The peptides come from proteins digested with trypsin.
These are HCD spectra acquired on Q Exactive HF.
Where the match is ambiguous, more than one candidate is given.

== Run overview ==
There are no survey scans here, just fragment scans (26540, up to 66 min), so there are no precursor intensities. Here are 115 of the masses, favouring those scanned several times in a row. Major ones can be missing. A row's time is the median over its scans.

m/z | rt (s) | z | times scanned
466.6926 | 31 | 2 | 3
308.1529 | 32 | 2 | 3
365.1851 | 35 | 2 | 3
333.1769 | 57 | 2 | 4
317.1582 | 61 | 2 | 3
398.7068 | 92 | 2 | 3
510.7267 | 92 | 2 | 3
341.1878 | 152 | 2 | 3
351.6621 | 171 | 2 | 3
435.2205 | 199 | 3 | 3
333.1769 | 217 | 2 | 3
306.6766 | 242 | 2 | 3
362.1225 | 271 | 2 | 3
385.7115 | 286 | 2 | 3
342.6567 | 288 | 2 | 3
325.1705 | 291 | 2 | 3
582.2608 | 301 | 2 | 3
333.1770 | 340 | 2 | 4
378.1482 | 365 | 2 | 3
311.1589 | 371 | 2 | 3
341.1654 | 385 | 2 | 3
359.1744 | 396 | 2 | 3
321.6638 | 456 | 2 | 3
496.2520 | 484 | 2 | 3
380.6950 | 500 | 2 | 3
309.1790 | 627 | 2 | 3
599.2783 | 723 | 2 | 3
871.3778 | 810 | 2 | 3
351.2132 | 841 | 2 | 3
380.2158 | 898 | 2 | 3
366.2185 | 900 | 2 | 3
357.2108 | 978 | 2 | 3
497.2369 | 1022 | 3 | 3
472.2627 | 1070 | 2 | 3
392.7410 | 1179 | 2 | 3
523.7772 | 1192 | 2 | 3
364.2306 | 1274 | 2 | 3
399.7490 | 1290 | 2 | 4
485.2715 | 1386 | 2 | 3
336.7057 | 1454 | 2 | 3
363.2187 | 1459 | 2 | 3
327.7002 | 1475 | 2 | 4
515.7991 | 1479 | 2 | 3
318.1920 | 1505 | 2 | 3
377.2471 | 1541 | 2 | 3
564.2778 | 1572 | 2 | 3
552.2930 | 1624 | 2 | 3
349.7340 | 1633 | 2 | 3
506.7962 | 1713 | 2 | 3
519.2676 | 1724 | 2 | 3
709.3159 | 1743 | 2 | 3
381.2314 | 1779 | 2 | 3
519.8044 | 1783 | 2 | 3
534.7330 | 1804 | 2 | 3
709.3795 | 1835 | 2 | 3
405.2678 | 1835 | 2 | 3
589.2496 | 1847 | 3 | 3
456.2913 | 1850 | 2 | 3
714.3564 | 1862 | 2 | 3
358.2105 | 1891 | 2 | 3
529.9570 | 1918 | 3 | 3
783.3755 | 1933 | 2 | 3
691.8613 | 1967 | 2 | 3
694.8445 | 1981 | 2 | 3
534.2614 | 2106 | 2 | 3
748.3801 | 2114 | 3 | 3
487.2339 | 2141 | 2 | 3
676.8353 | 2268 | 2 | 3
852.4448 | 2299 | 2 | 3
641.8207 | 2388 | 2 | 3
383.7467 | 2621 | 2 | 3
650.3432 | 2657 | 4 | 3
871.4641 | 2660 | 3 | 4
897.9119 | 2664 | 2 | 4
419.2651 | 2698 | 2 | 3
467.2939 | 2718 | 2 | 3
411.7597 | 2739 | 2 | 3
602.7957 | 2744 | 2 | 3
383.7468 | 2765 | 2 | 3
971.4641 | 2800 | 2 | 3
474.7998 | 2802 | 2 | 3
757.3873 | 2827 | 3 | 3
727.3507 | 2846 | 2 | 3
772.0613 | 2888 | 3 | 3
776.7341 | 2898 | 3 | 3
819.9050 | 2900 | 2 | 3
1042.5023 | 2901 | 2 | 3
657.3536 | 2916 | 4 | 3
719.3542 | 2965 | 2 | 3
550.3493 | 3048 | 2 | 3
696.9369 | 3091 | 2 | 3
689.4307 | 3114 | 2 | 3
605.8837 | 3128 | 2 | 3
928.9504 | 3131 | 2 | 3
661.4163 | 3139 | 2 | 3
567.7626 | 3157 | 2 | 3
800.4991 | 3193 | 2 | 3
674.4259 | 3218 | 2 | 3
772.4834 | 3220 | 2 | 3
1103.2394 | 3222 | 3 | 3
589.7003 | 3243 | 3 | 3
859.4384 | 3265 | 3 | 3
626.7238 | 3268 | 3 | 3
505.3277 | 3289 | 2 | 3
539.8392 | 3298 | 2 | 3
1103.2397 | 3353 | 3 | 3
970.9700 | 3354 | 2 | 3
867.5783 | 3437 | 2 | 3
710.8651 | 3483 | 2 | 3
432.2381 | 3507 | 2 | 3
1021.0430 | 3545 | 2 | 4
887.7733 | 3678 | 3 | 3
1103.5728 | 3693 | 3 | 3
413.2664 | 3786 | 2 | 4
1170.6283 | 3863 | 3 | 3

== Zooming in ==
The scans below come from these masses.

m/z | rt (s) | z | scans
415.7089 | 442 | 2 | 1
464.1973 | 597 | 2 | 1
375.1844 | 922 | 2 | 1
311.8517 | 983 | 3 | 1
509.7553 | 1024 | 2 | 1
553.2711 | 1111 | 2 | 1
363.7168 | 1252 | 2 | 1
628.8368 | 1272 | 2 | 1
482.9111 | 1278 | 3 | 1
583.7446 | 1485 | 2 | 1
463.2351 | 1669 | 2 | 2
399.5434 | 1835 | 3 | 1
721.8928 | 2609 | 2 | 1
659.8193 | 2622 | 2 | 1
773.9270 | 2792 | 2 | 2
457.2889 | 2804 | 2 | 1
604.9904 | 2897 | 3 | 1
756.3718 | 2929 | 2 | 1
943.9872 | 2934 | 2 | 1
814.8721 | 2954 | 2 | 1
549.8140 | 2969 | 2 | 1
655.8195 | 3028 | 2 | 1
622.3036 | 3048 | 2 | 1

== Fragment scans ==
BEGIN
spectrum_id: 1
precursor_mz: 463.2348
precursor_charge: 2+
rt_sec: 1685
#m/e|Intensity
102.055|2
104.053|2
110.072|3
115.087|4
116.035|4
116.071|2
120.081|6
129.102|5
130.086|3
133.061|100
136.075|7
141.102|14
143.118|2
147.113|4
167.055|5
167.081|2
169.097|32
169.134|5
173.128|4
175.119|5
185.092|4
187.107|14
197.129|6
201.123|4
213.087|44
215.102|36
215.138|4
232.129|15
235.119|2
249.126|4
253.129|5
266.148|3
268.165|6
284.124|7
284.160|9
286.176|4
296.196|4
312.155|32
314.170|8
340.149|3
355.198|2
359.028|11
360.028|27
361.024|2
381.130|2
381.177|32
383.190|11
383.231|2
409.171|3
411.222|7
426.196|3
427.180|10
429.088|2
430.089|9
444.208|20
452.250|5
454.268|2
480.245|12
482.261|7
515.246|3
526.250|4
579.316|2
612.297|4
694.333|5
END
Suggested sequence: VDVPAPDVN [0.99]
Identified fragments:
* 133.06 = y1
* 215.10 = b2
* 381.18 = int(PAPD)
* 312.16 = int(DVP)
* 444.21 = y4
* 232.13 = y2
* 187.11 = a2
* 480.25 = int(PAPDV)
* 383.19 = int(DVPA)
* 427.18 = y4-NH3
* 314.17 = b3
* 411.22 = b4
* 284.12 = int(APD)
* 482.26 = b5
* 268.17 = int(VPA)
* 694.33 = b7
* 286.18 = a3
* 116.04 = y1-NH3
* 612.30 = y6
* 266.15 = int(PAP)
* 515.25 = y5
* 426.20 = y4-H2O
* 454.27 = a5
* 383.23 = a4
* 579.32 = b6

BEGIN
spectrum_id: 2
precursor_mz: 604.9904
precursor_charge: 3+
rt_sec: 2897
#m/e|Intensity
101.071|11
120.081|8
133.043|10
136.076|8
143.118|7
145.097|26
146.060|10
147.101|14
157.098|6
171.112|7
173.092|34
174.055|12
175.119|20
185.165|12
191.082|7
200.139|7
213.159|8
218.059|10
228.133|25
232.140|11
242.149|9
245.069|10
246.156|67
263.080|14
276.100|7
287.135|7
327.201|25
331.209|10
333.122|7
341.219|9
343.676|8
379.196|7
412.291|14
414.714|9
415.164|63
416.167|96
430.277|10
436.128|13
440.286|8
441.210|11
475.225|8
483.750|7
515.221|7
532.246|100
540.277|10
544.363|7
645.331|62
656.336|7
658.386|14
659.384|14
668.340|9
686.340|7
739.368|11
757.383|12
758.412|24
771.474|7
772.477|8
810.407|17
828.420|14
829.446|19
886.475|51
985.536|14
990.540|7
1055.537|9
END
Suggested sequence: TATGGAVAGAAVGALLGNDAR [0.99]
Identified fragments:
* 532.25 = y5
* 246.16 = y2
* 645.33 = y6
* 886.48 = y9
* 173.09 = b2
* 145.10 = a2
* 228.13 = int(GAV)
* 758.41 = y7
* 175.12 = y1
* 829.45 = y8
* 810.41 = b11-H2O
* 828.42 = b11
* 985.54 = y10
* 757.38 = b10
* 739.37 = b10-H2O
* 441.21 = b6-H2O
* 540.28 = b7-H2O
* 341.22 = int(VGAL)
* 1055.54 = b14
* 242.15 = int(AVA)
* 668.34 = b9-H2O
* 475.23 = y4
* 287.14 = int(ATGG)
* 171.11 = int(AV)
* 515.22 = y5-NH3
* 143.12 = int(AV-CO)
* 686.34 = b9
* 157.10 = int(VG)

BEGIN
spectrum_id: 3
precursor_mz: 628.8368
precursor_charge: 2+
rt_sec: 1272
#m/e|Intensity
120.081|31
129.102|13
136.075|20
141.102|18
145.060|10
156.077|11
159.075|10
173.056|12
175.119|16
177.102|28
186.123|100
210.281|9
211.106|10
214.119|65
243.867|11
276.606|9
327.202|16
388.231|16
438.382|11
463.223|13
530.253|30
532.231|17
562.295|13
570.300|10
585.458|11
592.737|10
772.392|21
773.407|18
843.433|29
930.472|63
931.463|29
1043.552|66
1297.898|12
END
Suggested sequence: NVLSAGQAQGVGR [0.99]
Identified fragments:
* 186.12 = a2
* 1043.55 = y11
* 214.12 = b2
* 930.47 = y10
* 843.43 = y9
* 772.39 = y8
* 327.20 = b3
* 388.23 = y4
* 175.12 = y1
* 570.30 = y6-NH3
* 159.08 = int(SA)

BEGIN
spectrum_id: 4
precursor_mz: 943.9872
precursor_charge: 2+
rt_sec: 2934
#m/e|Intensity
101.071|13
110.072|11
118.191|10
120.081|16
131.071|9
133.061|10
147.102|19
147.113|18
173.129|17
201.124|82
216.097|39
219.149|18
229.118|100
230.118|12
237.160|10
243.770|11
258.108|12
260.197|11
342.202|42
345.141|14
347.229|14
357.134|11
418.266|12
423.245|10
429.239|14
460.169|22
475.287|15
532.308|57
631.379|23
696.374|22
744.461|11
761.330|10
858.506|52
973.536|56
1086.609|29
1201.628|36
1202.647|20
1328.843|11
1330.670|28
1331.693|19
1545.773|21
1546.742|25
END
Suggested sequence: DLLSQEDIDGGLVGGASLK [0.99]
Identified fragments:
* 229.12 = b2
* 201.12 = a2
* 532.31 = y6
* 973.54 = y11
* 858.51 = y10
* 342.20 = b3
* 216.10 = int(SQ)
* 1086.61 = y12
* 1330.67 = y14
* 631.38 = y7
* 460.17 = int(SQED)
* 1545.77 = y16
* 147.11 = y1
* 475.29 = y5
* 347.23 = y3
* 429.24 = b4
* 345.14 = int(SQE)
* 101.07 = Q immonium
* 418.27 = y4
* 258.11 = int(QE)
* 744.46 = y8
* 260.20 = y2

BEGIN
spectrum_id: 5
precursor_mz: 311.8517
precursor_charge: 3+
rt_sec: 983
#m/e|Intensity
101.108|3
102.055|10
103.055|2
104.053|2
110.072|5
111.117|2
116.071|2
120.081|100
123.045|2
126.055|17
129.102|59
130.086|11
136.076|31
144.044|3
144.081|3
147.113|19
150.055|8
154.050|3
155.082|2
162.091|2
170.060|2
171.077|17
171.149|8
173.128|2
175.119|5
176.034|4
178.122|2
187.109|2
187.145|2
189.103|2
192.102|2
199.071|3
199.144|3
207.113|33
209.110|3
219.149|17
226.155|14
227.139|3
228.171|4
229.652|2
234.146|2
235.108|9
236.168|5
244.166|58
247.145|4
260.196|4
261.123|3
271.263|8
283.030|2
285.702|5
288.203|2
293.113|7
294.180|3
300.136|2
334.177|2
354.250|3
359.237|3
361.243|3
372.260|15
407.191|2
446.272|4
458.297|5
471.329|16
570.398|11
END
Suggested sequence: ESFVVKPK [0.99]
Identified fragments:
* 120.08 = F immonium
* 129.10 = y1-H2O
* 244.17 = y2
* 207.11 = int(SF-CO)
* 147.11 = y1
* 219.15 = int(FV-CO)
* 471.33 = y4
* 372.26 = y3
* 226.16 = y2-H2O
* 570.40 = y5
* 130.09 = y1-NH3
* 102.06 = a1
* 235.11 = int(SF)
* 171.15 = int(VV-CO)
* 236.17 = y4++
* 285.70 = y5++
* 247.15 = int(FV)
* 228.17 = int(VK)
* 354.25 = y3-H2O
* 199.07 = b2-H2O
* 227.14 = y2-NH3
* 359.24 = y6++
* 199.14 = int(VV)
* 101.11 = K immonium
* 334.18 = int(SFV)
* 178.12 = y3-NH3++

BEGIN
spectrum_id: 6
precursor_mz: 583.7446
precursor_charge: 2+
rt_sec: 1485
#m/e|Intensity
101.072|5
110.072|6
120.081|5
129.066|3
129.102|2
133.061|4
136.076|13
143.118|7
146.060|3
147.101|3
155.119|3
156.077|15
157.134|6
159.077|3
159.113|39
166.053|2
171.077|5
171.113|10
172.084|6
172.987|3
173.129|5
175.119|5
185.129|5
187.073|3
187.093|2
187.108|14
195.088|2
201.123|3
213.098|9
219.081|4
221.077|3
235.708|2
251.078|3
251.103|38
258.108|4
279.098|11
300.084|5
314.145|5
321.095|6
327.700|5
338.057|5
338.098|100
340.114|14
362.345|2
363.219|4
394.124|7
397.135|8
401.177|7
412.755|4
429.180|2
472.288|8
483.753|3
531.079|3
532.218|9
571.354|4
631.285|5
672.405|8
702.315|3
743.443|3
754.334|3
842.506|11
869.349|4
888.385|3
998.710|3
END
Suggested sequence: DYDAAVMSTGH [0.99]
Identified fragments:
* 251.10 = a2
* 156.08 = y1
* 136.08 = Y immonium
* 279.10 = b2
* 213.10 = y2
* 532.22 = y5
* 401.18 = y4
* 394.12 = b3
* 110.07 = H immonium
* 631.29 = y6
* 314.15 = y3
* 258.11 = int(DAA)
* 702.32 = y7
* 888.39 = y9
* 195.09 = y2-H2O

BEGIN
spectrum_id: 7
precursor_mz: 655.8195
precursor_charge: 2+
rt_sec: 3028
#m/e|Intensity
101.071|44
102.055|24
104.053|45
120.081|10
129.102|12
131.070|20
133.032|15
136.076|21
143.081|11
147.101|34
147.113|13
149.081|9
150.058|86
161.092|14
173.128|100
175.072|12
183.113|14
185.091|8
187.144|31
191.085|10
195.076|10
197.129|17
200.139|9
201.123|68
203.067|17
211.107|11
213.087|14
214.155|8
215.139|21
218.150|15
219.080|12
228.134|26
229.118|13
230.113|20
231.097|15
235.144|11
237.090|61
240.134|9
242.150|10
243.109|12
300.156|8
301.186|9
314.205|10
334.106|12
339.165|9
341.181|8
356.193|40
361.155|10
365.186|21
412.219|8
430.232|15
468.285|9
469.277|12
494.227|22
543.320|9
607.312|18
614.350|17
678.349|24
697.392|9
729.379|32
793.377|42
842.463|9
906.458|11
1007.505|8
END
Suggested sequence: TVITATQMLDSM [0.70]; alternatively another sequence or form [0.30]
Identified fragments:
* 173.13 = a2
* 150.06 = y1
* 201.12 = b2
* 237.09 = y2
* 104.05 = M immonium
* 101.07 = Q immonium
* 183.11 = b2-H2O
* 334.11 = y3-H2O
* 219.08 = y2-H2O
* 314.21 = b3
* 361.16 = int(TQM)
* 468.29 = b5-H2O
* 697.39 = b7-H2O

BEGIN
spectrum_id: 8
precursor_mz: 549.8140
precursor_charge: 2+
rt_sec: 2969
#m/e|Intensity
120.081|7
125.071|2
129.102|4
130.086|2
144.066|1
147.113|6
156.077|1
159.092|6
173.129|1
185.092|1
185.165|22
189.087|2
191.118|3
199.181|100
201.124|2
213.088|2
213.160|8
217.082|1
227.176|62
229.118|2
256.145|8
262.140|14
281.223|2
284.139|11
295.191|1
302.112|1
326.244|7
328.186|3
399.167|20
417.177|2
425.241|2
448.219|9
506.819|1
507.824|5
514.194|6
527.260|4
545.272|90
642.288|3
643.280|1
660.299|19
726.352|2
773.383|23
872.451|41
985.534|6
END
Suggested sequence: LLVIDPWDK [0.99]
Identified fragments:
* 199.18 = a2
* 545.27 = y4
* 227.18 = b2
* 872.45 = y7
* 773.38 = y6
* 185.17 = int(LV-CO)
* 399.17 = int(DPW)
* 660.30 = y5
* 262.14 = y2
* 284.14 = int(PW)
* 448.22 = y3
* 213.16 = int(LV)
* 256.15 = int(PW-CO)
* 326.24 = b3
* 514.19 = int(DPWD)
* 985.53 = y8
* 159.09 = W immonium
* 147.11 = y1
* 527.26 = y4-H2O
* 129.10 = y1-H2O
* 328.19 = int(VID)
* 642.29 = y5-H2O
* 130.09 = y1-NH3
* 213.09 = int(DP)
* 201.12 = int(ID-CO)
* 229.12 = int(ID)
* 425.24 = int(VIDP)
* 185.09 = int(DP-CO)
* 302.11 = int(WD)

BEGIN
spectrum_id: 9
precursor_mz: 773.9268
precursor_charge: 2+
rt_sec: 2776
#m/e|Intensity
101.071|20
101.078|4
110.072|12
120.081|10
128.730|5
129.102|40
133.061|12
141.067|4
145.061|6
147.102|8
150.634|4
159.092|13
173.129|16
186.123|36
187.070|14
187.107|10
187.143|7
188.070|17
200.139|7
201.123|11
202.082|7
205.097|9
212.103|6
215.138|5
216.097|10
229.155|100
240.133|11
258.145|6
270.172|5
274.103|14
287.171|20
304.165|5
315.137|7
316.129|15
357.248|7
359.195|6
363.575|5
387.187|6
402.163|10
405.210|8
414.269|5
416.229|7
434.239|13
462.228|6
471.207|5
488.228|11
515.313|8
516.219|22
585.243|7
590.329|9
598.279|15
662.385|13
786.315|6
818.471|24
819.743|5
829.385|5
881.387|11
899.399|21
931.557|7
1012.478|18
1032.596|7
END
Suggested sequence: LSGEQTIGVFTGKPL [0.99]
Identified fragments:
* 229.16 = y2
* 818.47 = y8
* 101.07 = Q immonium
* 287.17 = int(TGK)
* 173.13 = a2
* 598.28 = b6-H2O
* 274.10 = int(SGE)
* 662.39 = y6
* 434.24 = int(FTGK)
* 201.12 = b2
* 240.13 = b3-H2O
* 120.08 = F immonium
* 402.16 = int(SGEQ)
* 405.21 = int(GVFT)
* 515.31 = y5
* 1032.60 = y10
* 357.25 = y3
* 931.56 = y9
* 258.15 = b3
* 387.19 = b4
* 414.27 = y4
* 304.17 = int(GVF)

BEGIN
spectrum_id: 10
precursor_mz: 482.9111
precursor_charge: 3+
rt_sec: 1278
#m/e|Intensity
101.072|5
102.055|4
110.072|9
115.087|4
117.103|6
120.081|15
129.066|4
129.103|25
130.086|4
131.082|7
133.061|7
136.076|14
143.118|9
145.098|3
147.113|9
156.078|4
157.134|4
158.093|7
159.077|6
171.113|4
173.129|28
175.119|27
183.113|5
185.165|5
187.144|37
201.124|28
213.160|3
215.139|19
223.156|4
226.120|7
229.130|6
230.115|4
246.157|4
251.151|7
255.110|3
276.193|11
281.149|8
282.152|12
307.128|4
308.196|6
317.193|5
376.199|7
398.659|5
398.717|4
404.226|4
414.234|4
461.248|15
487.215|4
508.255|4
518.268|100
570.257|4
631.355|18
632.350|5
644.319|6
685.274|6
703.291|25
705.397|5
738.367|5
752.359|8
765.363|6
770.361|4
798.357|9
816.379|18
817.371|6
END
Suggested sequence: GDKGETDLLGGSAAR [0.99]
Identified fragments:
* 518.27 = y6
* 175.12 = y1
* 703.29 = b7
* 631.36 = y7
* 816.38 = b8
* 461.25 = y5
* 798.36 = b8-H2O
* 158.09 = y1-NH3
* 685.27 = b7-H2O
* 229.13 = y2-NH3
* 317.19 = y3
* 487.22 = b5
* 404.23 = y4
* 246.16 = y2
* 570.26 = b6-H2O
* 102.06 = E immonium
* 230.12 = int(SAA)

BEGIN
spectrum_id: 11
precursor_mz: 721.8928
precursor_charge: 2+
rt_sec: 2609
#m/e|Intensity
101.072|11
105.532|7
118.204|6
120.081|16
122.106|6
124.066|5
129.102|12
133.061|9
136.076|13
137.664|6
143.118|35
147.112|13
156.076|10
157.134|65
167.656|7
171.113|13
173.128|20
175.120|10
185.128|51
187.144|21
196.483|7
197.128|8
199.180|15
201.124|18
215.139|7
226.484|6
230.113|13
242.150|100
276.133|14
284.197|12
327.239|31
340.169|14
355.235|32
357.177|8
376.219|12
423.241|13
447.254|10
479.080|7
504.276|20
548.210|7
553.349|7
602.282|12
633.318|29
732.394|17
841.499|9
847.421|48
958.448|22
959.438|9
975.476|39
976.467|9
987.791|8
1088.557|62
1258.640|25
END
Suggested sequence: AIGILQDVEGAGTAK [0.99]
Identified fragments:
* 242.15 = b3
* 157.13 = a2
* 1088.56 = y11
* 185.13 = b2
* 847.42 = y9
* 975.48 = y10
* 143.12 = int(IG-CO)
* 355.24 = b4
* 327.24 = a4
* 633.32 = y7
* 1258.64 = y13
* 958.45 = y10-NH3
* 504.28 = y6
* 201.12 = y2-NH3
* 732.39 = y8
* 147.11 = y1
* 230.11 = int(AGT)
* 171.11 = int(IG)
* 129.10 = y1-H2O
* 284.20 = int(IGI)
* 376.22 = y4
* 101.07 = Q immonium
* 447.25 = y5
* 357.18 = int(LQD)

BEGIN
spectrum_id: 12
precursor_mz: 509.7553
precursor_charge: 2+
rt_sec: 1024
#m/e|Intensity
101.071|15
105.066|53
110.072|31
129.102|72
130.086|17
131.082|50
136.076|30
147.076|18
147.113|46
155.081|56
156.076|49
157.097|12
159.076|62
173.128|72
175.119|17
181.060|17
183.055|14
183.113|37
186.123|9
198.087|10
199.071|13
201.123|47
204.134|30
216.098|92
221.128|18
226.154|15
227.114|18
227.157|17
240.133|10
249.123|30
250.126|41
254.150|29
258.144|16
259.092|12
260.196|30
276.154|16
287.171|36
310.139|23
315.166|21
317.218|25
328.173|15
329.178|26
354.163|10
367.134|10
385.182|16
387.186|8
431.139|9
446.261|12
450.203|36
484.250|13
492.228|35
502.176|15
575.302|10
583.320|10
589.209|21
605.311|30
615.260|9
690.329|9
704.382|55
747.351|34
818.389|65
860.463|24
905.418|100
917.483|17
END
Suggested sequence: ISAGDEEIGK [0.99]
Identified fragments:
* 905.42 = y9
* 216.10 = int(SAG)
* 173.13 = a2
* 129.10 = y1-H2O
* 818.39 = y8
* 201.12 = b2
* 147.11 = y1
* 183.11 = b2-H2O
* 747.35 = y7
* 204.13 = y2
* 254.15 = b3-H2O
* 329.18 = b4
* 317.22 = y3
* 130.09 = y1-NH3
* 446.26 = y4
* 575.30 = y5
* 198.09 = int(SAG-H2O)
* 690.33 = y6
* 186.12 = y2-H2O
* 431.14 = int(GDEE)

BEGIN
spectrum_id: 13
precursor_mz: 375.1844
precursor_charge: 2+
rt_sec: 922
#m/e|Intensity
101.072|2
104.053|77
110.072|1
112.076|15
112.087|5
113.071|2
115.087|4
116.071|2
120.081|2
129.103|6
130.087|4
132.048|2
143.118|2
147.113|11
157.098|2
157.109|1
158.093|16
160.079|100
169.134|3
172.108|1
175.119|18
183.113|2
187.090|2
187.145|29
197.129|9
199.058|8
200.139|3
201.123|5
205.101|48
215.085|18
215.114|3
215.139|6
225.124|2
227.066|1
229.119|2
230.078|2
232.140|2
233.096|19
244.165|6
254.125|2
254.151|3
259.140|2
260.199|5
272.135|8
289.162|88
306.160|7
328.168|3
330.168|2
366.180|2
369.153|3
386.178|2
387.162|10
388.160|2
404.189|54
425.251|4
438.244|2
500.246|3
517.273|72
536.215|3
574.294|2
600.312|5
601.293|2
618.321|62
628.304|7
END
Suggested sequence: MTLDGGR [0.99]
Identified fragments:
* 289.16 = y3
* 104.05 = M immonium
* 517.27 = y5
* 618.32 = y6
* 404.19 = y4
* 205.10 = a2
* 187.15 = int(TL-CO)
* 233.10 = b2
* 175.12 = y1
* 215.09 = b2-H2O
* 158.09 = y1-NH3
* 387.16 = y4-NH3
* 197.13 = int(TL-H2O)
* 272.14 = y3-NH3
* 215.14 = int(TL)
* 112.09 = R-NH3 immonium
* 201.12 = int(LD-CO)
* 600.31 = y6-H2O
* 500.25 = y5-NH3
* 215.11 = y2-NH3
* 328.17 = b3-H2O
* 259.14 = y5++
* 230.08 = int(DGG)
* 229.12 = int(LD)
* 232.14 = y2
* 330.17 = int(TLD)
* 386.18 = y4-H2O
* 366.18 = p-H2O++
* 601.29 = y6-NH3
* 157.11 = y1-H2O

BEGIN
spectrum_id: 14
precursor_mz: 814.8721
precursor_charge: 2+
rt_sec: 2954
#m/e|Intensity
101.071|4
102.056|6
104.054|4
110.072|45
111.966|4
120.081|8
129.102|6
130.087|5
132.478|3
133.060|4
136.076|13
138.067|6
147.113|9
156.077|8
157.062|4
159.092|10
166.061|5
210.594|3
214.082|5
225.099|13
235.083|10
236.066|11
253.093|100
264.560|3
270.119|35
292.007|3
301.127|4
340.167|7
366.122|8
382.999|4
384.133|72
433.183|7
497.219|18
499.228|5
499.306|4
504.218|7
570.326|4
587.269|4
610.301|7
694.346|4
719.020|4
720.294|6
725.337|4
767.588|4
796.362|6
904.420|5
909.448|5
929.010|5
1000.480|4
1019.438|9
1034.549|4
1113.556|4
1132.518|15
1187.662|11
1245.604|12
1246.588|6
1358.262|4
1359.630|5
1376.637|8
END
Suggested sequence: DHMILDALTDAYHN [0.99]
Identified fragments:
* 253.09 = b2
* 384.13 = b3
* 110.07 = H immonium
* 270.12 = y2
* 497.22 = b4
* 1132.52 = y10
* 225.10 = a2
* 136.08 = Y immonium
* 1245.60 = y11
* 235.08 = b2-H2O
* 1019.44 = y9
* 1376.64 = y12
* 366.12 = b3-H2O
* 504.22 = y4
* 433.18 = y3
* 610.30 = b5
* 720.29 = y6
* 796.36 = b7
* 909.45 = b8
* 1359.63 = b12
* 904.42 = y8
* 133.06 = y1
* 725.34 = b6
* 104.05 = M immonium
* 301.13 = int(YH)

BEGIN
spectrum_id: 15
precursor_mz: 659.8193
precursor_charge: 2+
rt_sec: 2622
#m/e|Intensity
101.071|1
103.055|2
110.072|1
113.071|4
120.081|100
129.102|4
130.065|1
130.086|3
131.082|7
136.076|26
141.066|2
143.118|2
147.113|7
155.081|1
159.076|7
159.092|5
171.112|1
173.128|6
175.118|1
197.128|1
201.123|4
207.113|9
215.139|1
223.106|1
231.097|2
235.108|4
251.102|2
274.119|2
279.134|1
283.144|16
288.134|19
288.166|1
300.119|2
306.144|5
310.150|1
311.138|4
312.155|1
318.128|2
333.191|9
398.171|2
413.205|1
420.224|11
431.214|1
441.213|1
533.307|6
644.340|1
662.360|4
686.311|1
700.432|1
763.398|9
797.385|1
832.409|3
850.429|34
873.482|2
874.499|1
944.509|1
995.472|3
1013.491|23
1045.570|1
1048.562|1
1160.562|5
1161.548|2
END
Suggested sequence: ASFYSTELSWK [0.99]
Identified fragments:
* 120.08 = F immonium
* 850.43 = y7
* 136.08 = Y immonium
* 1013.49 = y8
* 288.13 = b3-H2O
* 283.14 = int(FY-CO)
* 420.22 = y3
* 207.11 = int(SF-CO)
* 763.40 = y6
* 333.19 = y2
* 159.08 = b2
* 131.08 = a2
* 147.11 = y1
* 173.13 = int(LS-CO)
* 533.31 = y4
* 1160.56 = y9
* 159.09 = W immonium
* 306.14 = b3
* 129.10 = y1-H2O
* 201.12 = int(LS)
* 235.11 = int(SF)
* 311.14 = int(FY)
* 130.09 = y1-NH3
* 300.12 = int(STE-H2O)
* 274.12 = int(SW)
* 141.07 = b2-H2O
* 398.17 = int(SFY)
* 231.10 = int(TE)
* 318.13 = int(STE)
* 251.10 = int(YS)
* 431.21 = int(STEL)
* 644.34 = y5-H2O
* 223.11 = int(YS-CO)

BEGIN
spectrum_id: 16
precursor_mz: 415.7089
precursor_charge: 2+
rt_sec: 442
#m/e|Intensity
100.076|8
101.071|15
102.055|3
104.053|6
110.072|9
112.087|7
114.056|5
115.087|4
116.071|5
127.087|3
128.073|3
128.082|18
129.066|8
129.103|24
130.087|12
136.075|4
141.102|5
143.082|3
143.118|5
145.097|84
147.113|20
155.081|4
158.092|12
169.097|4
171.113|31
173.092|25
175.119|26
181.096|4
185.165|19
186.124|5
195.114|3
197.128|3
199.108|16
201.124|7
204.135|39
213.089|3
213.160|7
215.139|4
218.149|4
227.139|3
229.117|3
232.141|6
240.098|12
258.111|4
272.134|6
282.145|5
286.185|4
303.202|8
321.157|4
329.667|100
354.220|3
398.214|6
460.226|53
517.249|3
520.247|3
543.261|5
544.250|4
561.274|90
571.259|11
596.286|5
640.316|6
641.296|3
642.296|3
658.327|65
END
Suggested sequence: TPATNGNR [0.95]
Identified fragments:
* 561.27 = y5
* 460.23 = y4
* 171.11 = a2
* 175.12 = y1
* 199.11 = b2
* 158.09 = y1-NH3
* 112.09 = R-NH3 immonium
* 272.13 = y2-NH3
* 543.26 = y5-H2O
* 544.25 = y5-NH3
* 181.10 = b2-H2O

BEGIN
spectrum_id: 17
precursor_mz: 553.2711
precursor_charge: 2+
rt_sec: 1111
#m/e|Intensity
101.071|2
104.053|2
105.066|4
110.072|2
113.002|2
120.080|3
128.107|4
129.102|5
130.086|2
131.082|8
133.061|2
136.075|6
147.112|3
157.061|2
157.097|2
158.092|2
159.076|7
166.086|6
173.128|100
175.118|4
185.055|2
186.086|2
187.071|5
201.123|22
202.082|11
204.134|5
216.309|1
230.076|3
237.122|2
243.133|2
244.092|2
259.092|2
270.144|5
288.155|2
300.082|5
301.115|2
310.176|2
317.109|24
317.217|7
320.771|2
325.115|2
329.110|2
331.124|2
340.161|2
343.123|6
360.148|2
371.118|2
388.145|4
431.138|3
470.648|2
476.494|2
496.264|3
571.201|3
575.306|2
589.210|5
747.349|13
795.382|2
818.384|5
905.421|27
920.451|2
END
Compared with scan 12, this peptide measures about 87.03 Da heavier. The peaks in common include that scan's y1, y2, y3, y5, y7, y8 and y9. Moved by the same mass: that scan's b2 to 288.16 (b3 here).
Suggested sequence: SISAGDEEIGK [0.99]
Identified fragments:
* 173.13 = a2
* 905.42 = y9
* 201.12 = b2
* 747.35 = y7
* 131.08 = int(SA-CO)
* 317.22 = y3
* 159.08 = int(SA)
* 204.13 = y2
* 818.38 = y8
* 270.14 = b3-H2O
* 129.10 = y1-H2O
* 431.14 = int(GDEE)
* 147.11 = y1
* 243.13 = int(EI)
* 288.16 = b3
* 244.09 = int(AGD)
* 259.09 = int(EE)
* 575.31 = y5
* 331.12 = int(SAGD)
* 130.09 = y1-NH3

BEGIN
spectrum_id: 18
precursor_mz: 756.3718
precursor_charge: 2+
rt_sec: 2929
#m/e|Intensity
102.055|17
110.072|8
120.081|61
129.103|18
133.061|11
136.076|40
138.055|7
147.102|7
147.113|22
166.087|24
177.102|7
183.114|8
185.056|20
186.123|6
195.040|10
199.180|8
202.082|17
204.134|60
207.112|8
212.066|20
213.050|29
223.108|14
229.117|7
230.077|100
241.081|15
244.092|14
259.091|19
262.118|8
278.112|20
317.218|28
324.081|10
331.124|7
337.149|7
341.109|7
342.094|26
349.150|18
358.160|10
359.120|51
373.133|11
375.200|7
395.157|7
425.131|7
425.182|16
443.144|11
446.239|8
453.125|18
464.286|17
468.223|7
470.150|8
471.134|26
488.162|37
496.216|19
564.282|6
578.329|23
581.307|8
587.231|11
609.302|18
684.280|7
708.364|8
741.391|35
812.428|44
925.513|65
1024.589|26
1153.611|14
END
Suggested sequence: DNEEVLAYNFIGK [0.99]
Identified fragments:
* 230.08 = b2
* 925.51 = y8
* 120.08 = F immonium
* 204.13 = y2
* 359.12 = b3
* 812.43 = y7
* 136.08 = Y immonium
* 488.16 = b4
* 741.39 = y6
* 213.05 = b2-NH3
* 317.22 = y3
* 1024.59 = y9
* 471.13 = b4-NH3
* 342.09 = b3-NH3
* 578.33 = y5
* 147.11 = y1
* 212.07 = b2-H2O
* 278.11 = int(YN)
* 496.22 = int(AYNF)
* 259.09 = int(EE)
* 129.10 = y1-H2O
* 349.15 = int(AYN)
* 102.06 = E immonium
* 202.08 = a2
* 464.29 = y4
* 425.18 = int(YNF)
* 241.08 = int(EE-H2O)
* 244.09 = int(NE)
* 587.23 = b5
* 373.13 = int(NEE)
* 358.16 = int(EEV)
* 262.12 = int(NF)
* 470.15 = b4-H2O
* 341.11 = b3-H2O
* 331.12 = a3
* 375.20 = int(NFI)
* 229.12 = int(EV)
* 186.12 = y2-H2O

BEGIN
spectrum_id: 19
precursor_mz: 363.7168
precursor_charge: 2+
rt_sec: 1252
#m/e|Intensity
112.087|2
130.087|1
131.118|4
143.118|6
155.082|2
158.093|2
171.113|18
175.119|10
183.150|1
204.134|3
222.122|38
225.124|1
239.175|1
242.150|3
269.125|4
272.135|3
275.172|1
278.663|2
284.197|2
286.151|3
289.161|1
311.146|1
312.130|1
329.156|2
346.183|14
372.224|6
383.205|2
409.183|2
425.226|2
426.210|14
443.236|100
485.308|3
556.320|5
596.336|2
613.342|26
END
Suggested sequence: LGLPGNR [0.99]
Identified fragments:
* 443.24 = y4
* 222.12 = y4++
* 613.34 = y6
* 171.11 = b2
* 346.18 = y3
* 426.21 = y4-NH3
* 175.12 = y1
* 143.12 = a2
* 556.32 = y5
* 269.13 = int(PGN)
* 272.14 = y2-NH3
* 329.16 = y3-NH3
* 155.08 = int(PG)
* 112.09 = R-NH3 immonium
* 158.09 = y1-NH3
* 278.66 = y5++
* 425.23 = y4-H2O
* 284.20 = b3
* 289.16 = y2

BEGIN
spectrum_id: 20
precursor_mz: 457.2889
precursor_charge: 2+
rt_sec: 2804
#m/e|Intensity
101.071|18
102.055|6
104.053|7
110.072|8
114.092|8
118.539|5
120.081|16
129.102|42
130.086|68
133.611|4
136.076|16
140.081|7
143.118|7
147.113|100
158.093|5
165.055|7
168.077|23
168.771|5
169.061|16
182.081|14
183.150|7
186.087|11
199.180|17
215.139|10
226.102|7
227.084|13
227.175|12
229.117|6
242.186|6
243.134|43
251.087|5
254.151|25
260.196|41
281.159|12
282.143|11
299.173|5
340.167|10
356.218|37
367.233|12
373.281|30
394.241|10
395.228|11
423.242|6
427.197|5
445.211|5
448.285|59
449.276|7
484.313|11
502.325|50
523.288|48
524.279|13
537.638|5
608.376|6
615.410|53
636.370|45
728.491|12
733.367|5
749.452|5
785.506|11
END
Suggested sequence: QGIIEILK [0.50]; alternatively QGLIEILK [0.50]
Identified fragments for the leading candidate:
* 147.11 = y1
* 130.09 = y1-NH3
* 448.29 = p-H2O++
* 615.41 = y5
* 502.33 = y4
* 523.29 = b5-H2O
* 636.37 = b6-H2O
* 243.13 = int(IE)
* 129.10 = y1-H2O
* 260.20 = y2
* 356.22 = int(IIE)
* 373.28 = y3
* 168.08 = b2-H2O
* 101.07 = a1
* 199.18 = int(II-CO)
* 169.06 = b2-NH3
* 524.28 = b5-NH3
* 728.49 = y6
* 227.18 = int(II)
* 281.16 = b3-H2O
* 785.51 = y7
* 282.14 = b3-NH3
* 186.09 = b2
* 395.23 = b4-NH3
* 484.31 = y4-H2O
* 215.14 = int(IE-CO)
* 394.24 = b4-H2O
* 102.06 = E immonium
* 242.19 = y2-H2O
* 158.09 = a2
* 299.17 = b3
* 749.45 = b7-H2O

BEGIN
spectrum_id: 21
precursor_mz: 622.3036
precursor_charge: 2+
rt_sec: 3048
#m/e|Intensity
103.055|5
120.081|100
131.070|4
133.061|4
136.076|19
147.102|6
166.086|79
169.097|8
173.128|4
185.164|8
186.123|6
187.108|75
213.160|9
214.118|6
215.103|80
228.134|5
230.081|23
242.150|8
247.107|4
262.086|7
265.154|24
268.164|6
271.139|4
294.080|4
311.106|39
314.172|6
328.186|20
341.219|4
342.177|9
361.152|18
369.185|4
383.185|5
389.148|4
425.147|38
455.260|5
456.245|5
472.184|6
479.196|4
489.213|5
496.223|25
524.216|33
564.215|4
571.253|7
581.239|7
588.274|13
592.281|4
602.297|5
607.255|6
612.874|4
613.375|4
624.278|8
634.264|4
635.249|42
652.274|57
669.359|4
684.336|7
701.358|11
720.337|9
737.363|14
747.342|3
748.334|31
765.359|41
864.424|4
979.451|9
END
Suggested sequence: YM[+15.9949]NVGAIVDVF [0.99]
Identified fragments:
* 120.08 = F immonium
* 215.10 = int(VD)
* 166.09 = y1
* 187.11 = int(VD-CO)
* 652.27 = b6
* 635.25 = b6-NH3
* 765.36 = b7
* 311.11 = b2
* 425.15 = b3
* 524.22 = b4
* 748.33 = b7-NH3
* 496.22 = a4
* 265.15 = y2
* 328.19 = int(IVD)
* 136.08 = Y immonium
* 361.15 = b3-CH4SO
* 737.36 = a7
* 588.27 = b6-CH4SO
* 701.36 = b7-CH4SO
* 979.45 = b9
* 213.16 = int(IV)
* 342.18 = int(NVGA)
* 242.15 = int(GAI)
* 624.28 = a6
* 185.16 = int(IV-CO)
* 262.09 = int(M[+15.9949]N)
* 581.24 = b5
* 314.17 = int(VDV)
* 214.12 = int(NV)
* 186.12 = int(NV-CO)
* 228.13 = int(VGA)
* 864.42 = b8
* 341.22 = int(VGAI)
* 564.22 = b5-NH3
* 634.26 = b6-H2O
* 271.14 = int(NVG)
* 247.11 = b2-CH4SO
* 747.34 = b7-H2O

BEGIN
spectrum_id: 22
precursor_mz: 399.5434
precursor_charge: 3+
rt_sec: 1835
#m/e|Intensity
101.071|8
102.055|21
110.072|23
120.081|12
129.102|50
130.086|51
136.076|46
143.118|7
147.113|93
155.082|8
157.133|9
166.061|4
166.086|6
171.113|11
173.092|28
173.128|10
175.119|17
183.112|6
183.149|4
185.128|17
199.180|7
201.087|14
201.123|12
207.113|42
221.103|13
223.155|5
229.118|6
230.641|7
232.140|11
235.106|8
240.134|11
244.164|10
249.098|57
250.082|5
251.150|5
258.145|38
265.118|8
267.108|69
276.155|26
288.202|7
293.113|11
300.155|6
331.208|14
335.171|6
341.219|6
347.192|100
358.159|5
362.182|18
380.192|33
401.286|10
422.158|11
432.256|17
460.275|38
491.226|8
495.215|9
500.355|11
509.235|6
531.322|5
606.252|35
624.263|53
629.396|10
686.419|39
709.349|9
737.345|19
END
Suggested sequence: EHIEDLIAEK [0.99]
Identified fragments:
* 347.19 = y3
* 147.11 = y1
* 267.11 = b2
* 249.10 = b2-H2O
* 624.26 = b5
* 130.09 = y1-NH3
* 129.10 = y1-H2O
* 258.15 = y2-H2O
* 460.28 = y4
* 606.25 = b5-H2O
* 380.19 = b3
* 173.09 = int(AE-CO)
* 276.16 = y2
* 110.07 = H immonium
* 102.06 = a1
* 737.35 = b6
* 362.18 = b3-H2O
* 185.13 = int(IA)
* 201.09 = int(AE)
* 201.12 = int(DL-CO)
* 709.35 = a6
* 157.13 = int(IA-CO)
* 491.23 = b4-H2O
* 230.64 = y4++
* 509.24 = b4
* 229.12 = int(DL)
* 223.16 = int(HI-CO)
* 358.16 = int(IED)
* 251.15 = int(HI)

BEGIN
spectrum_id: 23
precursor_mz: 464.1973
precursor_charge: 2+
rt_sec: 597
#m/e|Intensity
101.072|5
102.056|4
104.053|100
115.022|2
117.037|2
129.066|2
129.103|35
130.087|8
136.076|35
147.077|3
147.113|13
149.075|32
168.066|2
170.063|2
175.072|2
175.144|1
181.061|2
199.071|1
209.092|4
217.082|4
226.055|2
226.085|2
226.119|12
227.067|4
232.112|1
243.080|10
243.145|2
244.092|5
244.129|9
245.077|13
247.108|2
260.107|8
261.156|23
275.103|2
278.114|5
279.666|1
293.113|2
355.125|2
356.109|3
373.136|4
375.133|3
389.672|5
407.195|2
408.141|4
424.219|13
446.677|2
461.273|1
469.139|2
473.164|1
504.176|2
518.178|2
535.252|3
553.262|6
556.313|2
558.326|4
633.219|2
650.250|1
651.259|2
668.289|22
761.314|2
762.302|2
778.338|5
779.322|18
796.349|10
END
Suggested sequence: MQDEYNK [0.99]
Identified fragments:
* 104.05 = M immonium
* 136.08 = Y immonium
* 129.10 = y1-H2O
* 261.16 = y2
* 668.29 = y5
* 779.32 = y6-NH3
* 147.11 = y1
* 424.22 = y3
* 245.08 = int(DE)
* 796.35 = y6
* 243.08 = b2-NH3
* 244.13 = y2-NH3
* 130.09 = y1-NH3
* 260.11 = b2
* 553.26 = y4
* 101.07 = Q immonium
* 244.09 = int(QD)
* 778.34 = y6-H2O
* 389.67 = y6-H2O++
* 278.11 = int(YN)
* 373.14 = int(QDE)
* 227.07 = int(DE-H2O)
* 408.14 = int(DEY)
* 217.08 = int(DE-CO)
* 102.06 = E immonium
* 535.25 = y4-H2O
* 375.13 = b3
* 243.15 = y2-H2O
* 407.20 = y3-NH3
* 651.26 = y5-NH3
* 355.13 = int(QDE-H2O)
* 293.11 = int(EY)
* 275.10 = int(EY-H2O)
* 504.18 = b4
* 232.11 = a2

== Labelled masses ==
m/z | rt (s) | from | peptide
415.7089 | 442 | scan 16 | TPATNGNR
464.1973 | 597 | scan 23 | MQDEYNK
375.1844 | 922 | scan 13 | MTLDGGR
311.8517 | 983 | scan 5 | ESFVVKPK
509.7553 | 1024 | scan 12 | ISAGDEEIGK
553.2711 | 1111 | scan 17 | SISAGDEEIGK
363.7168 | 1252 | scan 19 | LGLPGNR
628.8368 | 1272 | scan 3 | NVLSAGQAQGVGR
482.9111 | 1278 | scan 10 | GDKGETDLLGGSAAR
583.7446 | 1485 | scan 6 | DYDAAVMSTGH
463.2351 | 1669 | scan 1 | VDVPAPDVN
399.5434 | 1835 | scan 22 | EHIEDLIAEK
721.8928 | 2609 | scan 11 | AIGILQDVEGAGTAK
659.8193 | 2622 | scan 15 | ASFYSTELSWK
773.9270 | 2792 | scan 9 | LSGEQTIGVFTGKPL
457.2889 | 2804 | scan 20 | QGIIEILK (I or L uncertain)
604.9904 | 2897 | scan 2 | TATGGAVAGAAVGALLGNDAR
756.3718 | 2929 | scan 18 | DNEEVLAYNFIGK
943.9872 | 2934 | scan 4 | DLLSQEDIDGGLVGGASLK
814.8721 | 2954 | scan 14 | DHMILDALTDAYHN
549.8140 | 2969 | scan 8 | LLVIDPWDK
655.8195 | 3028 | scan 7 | TVITATQMLDSM (uncertain)
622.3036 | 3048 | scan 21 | YM[+15.9949]NVGAIVDVF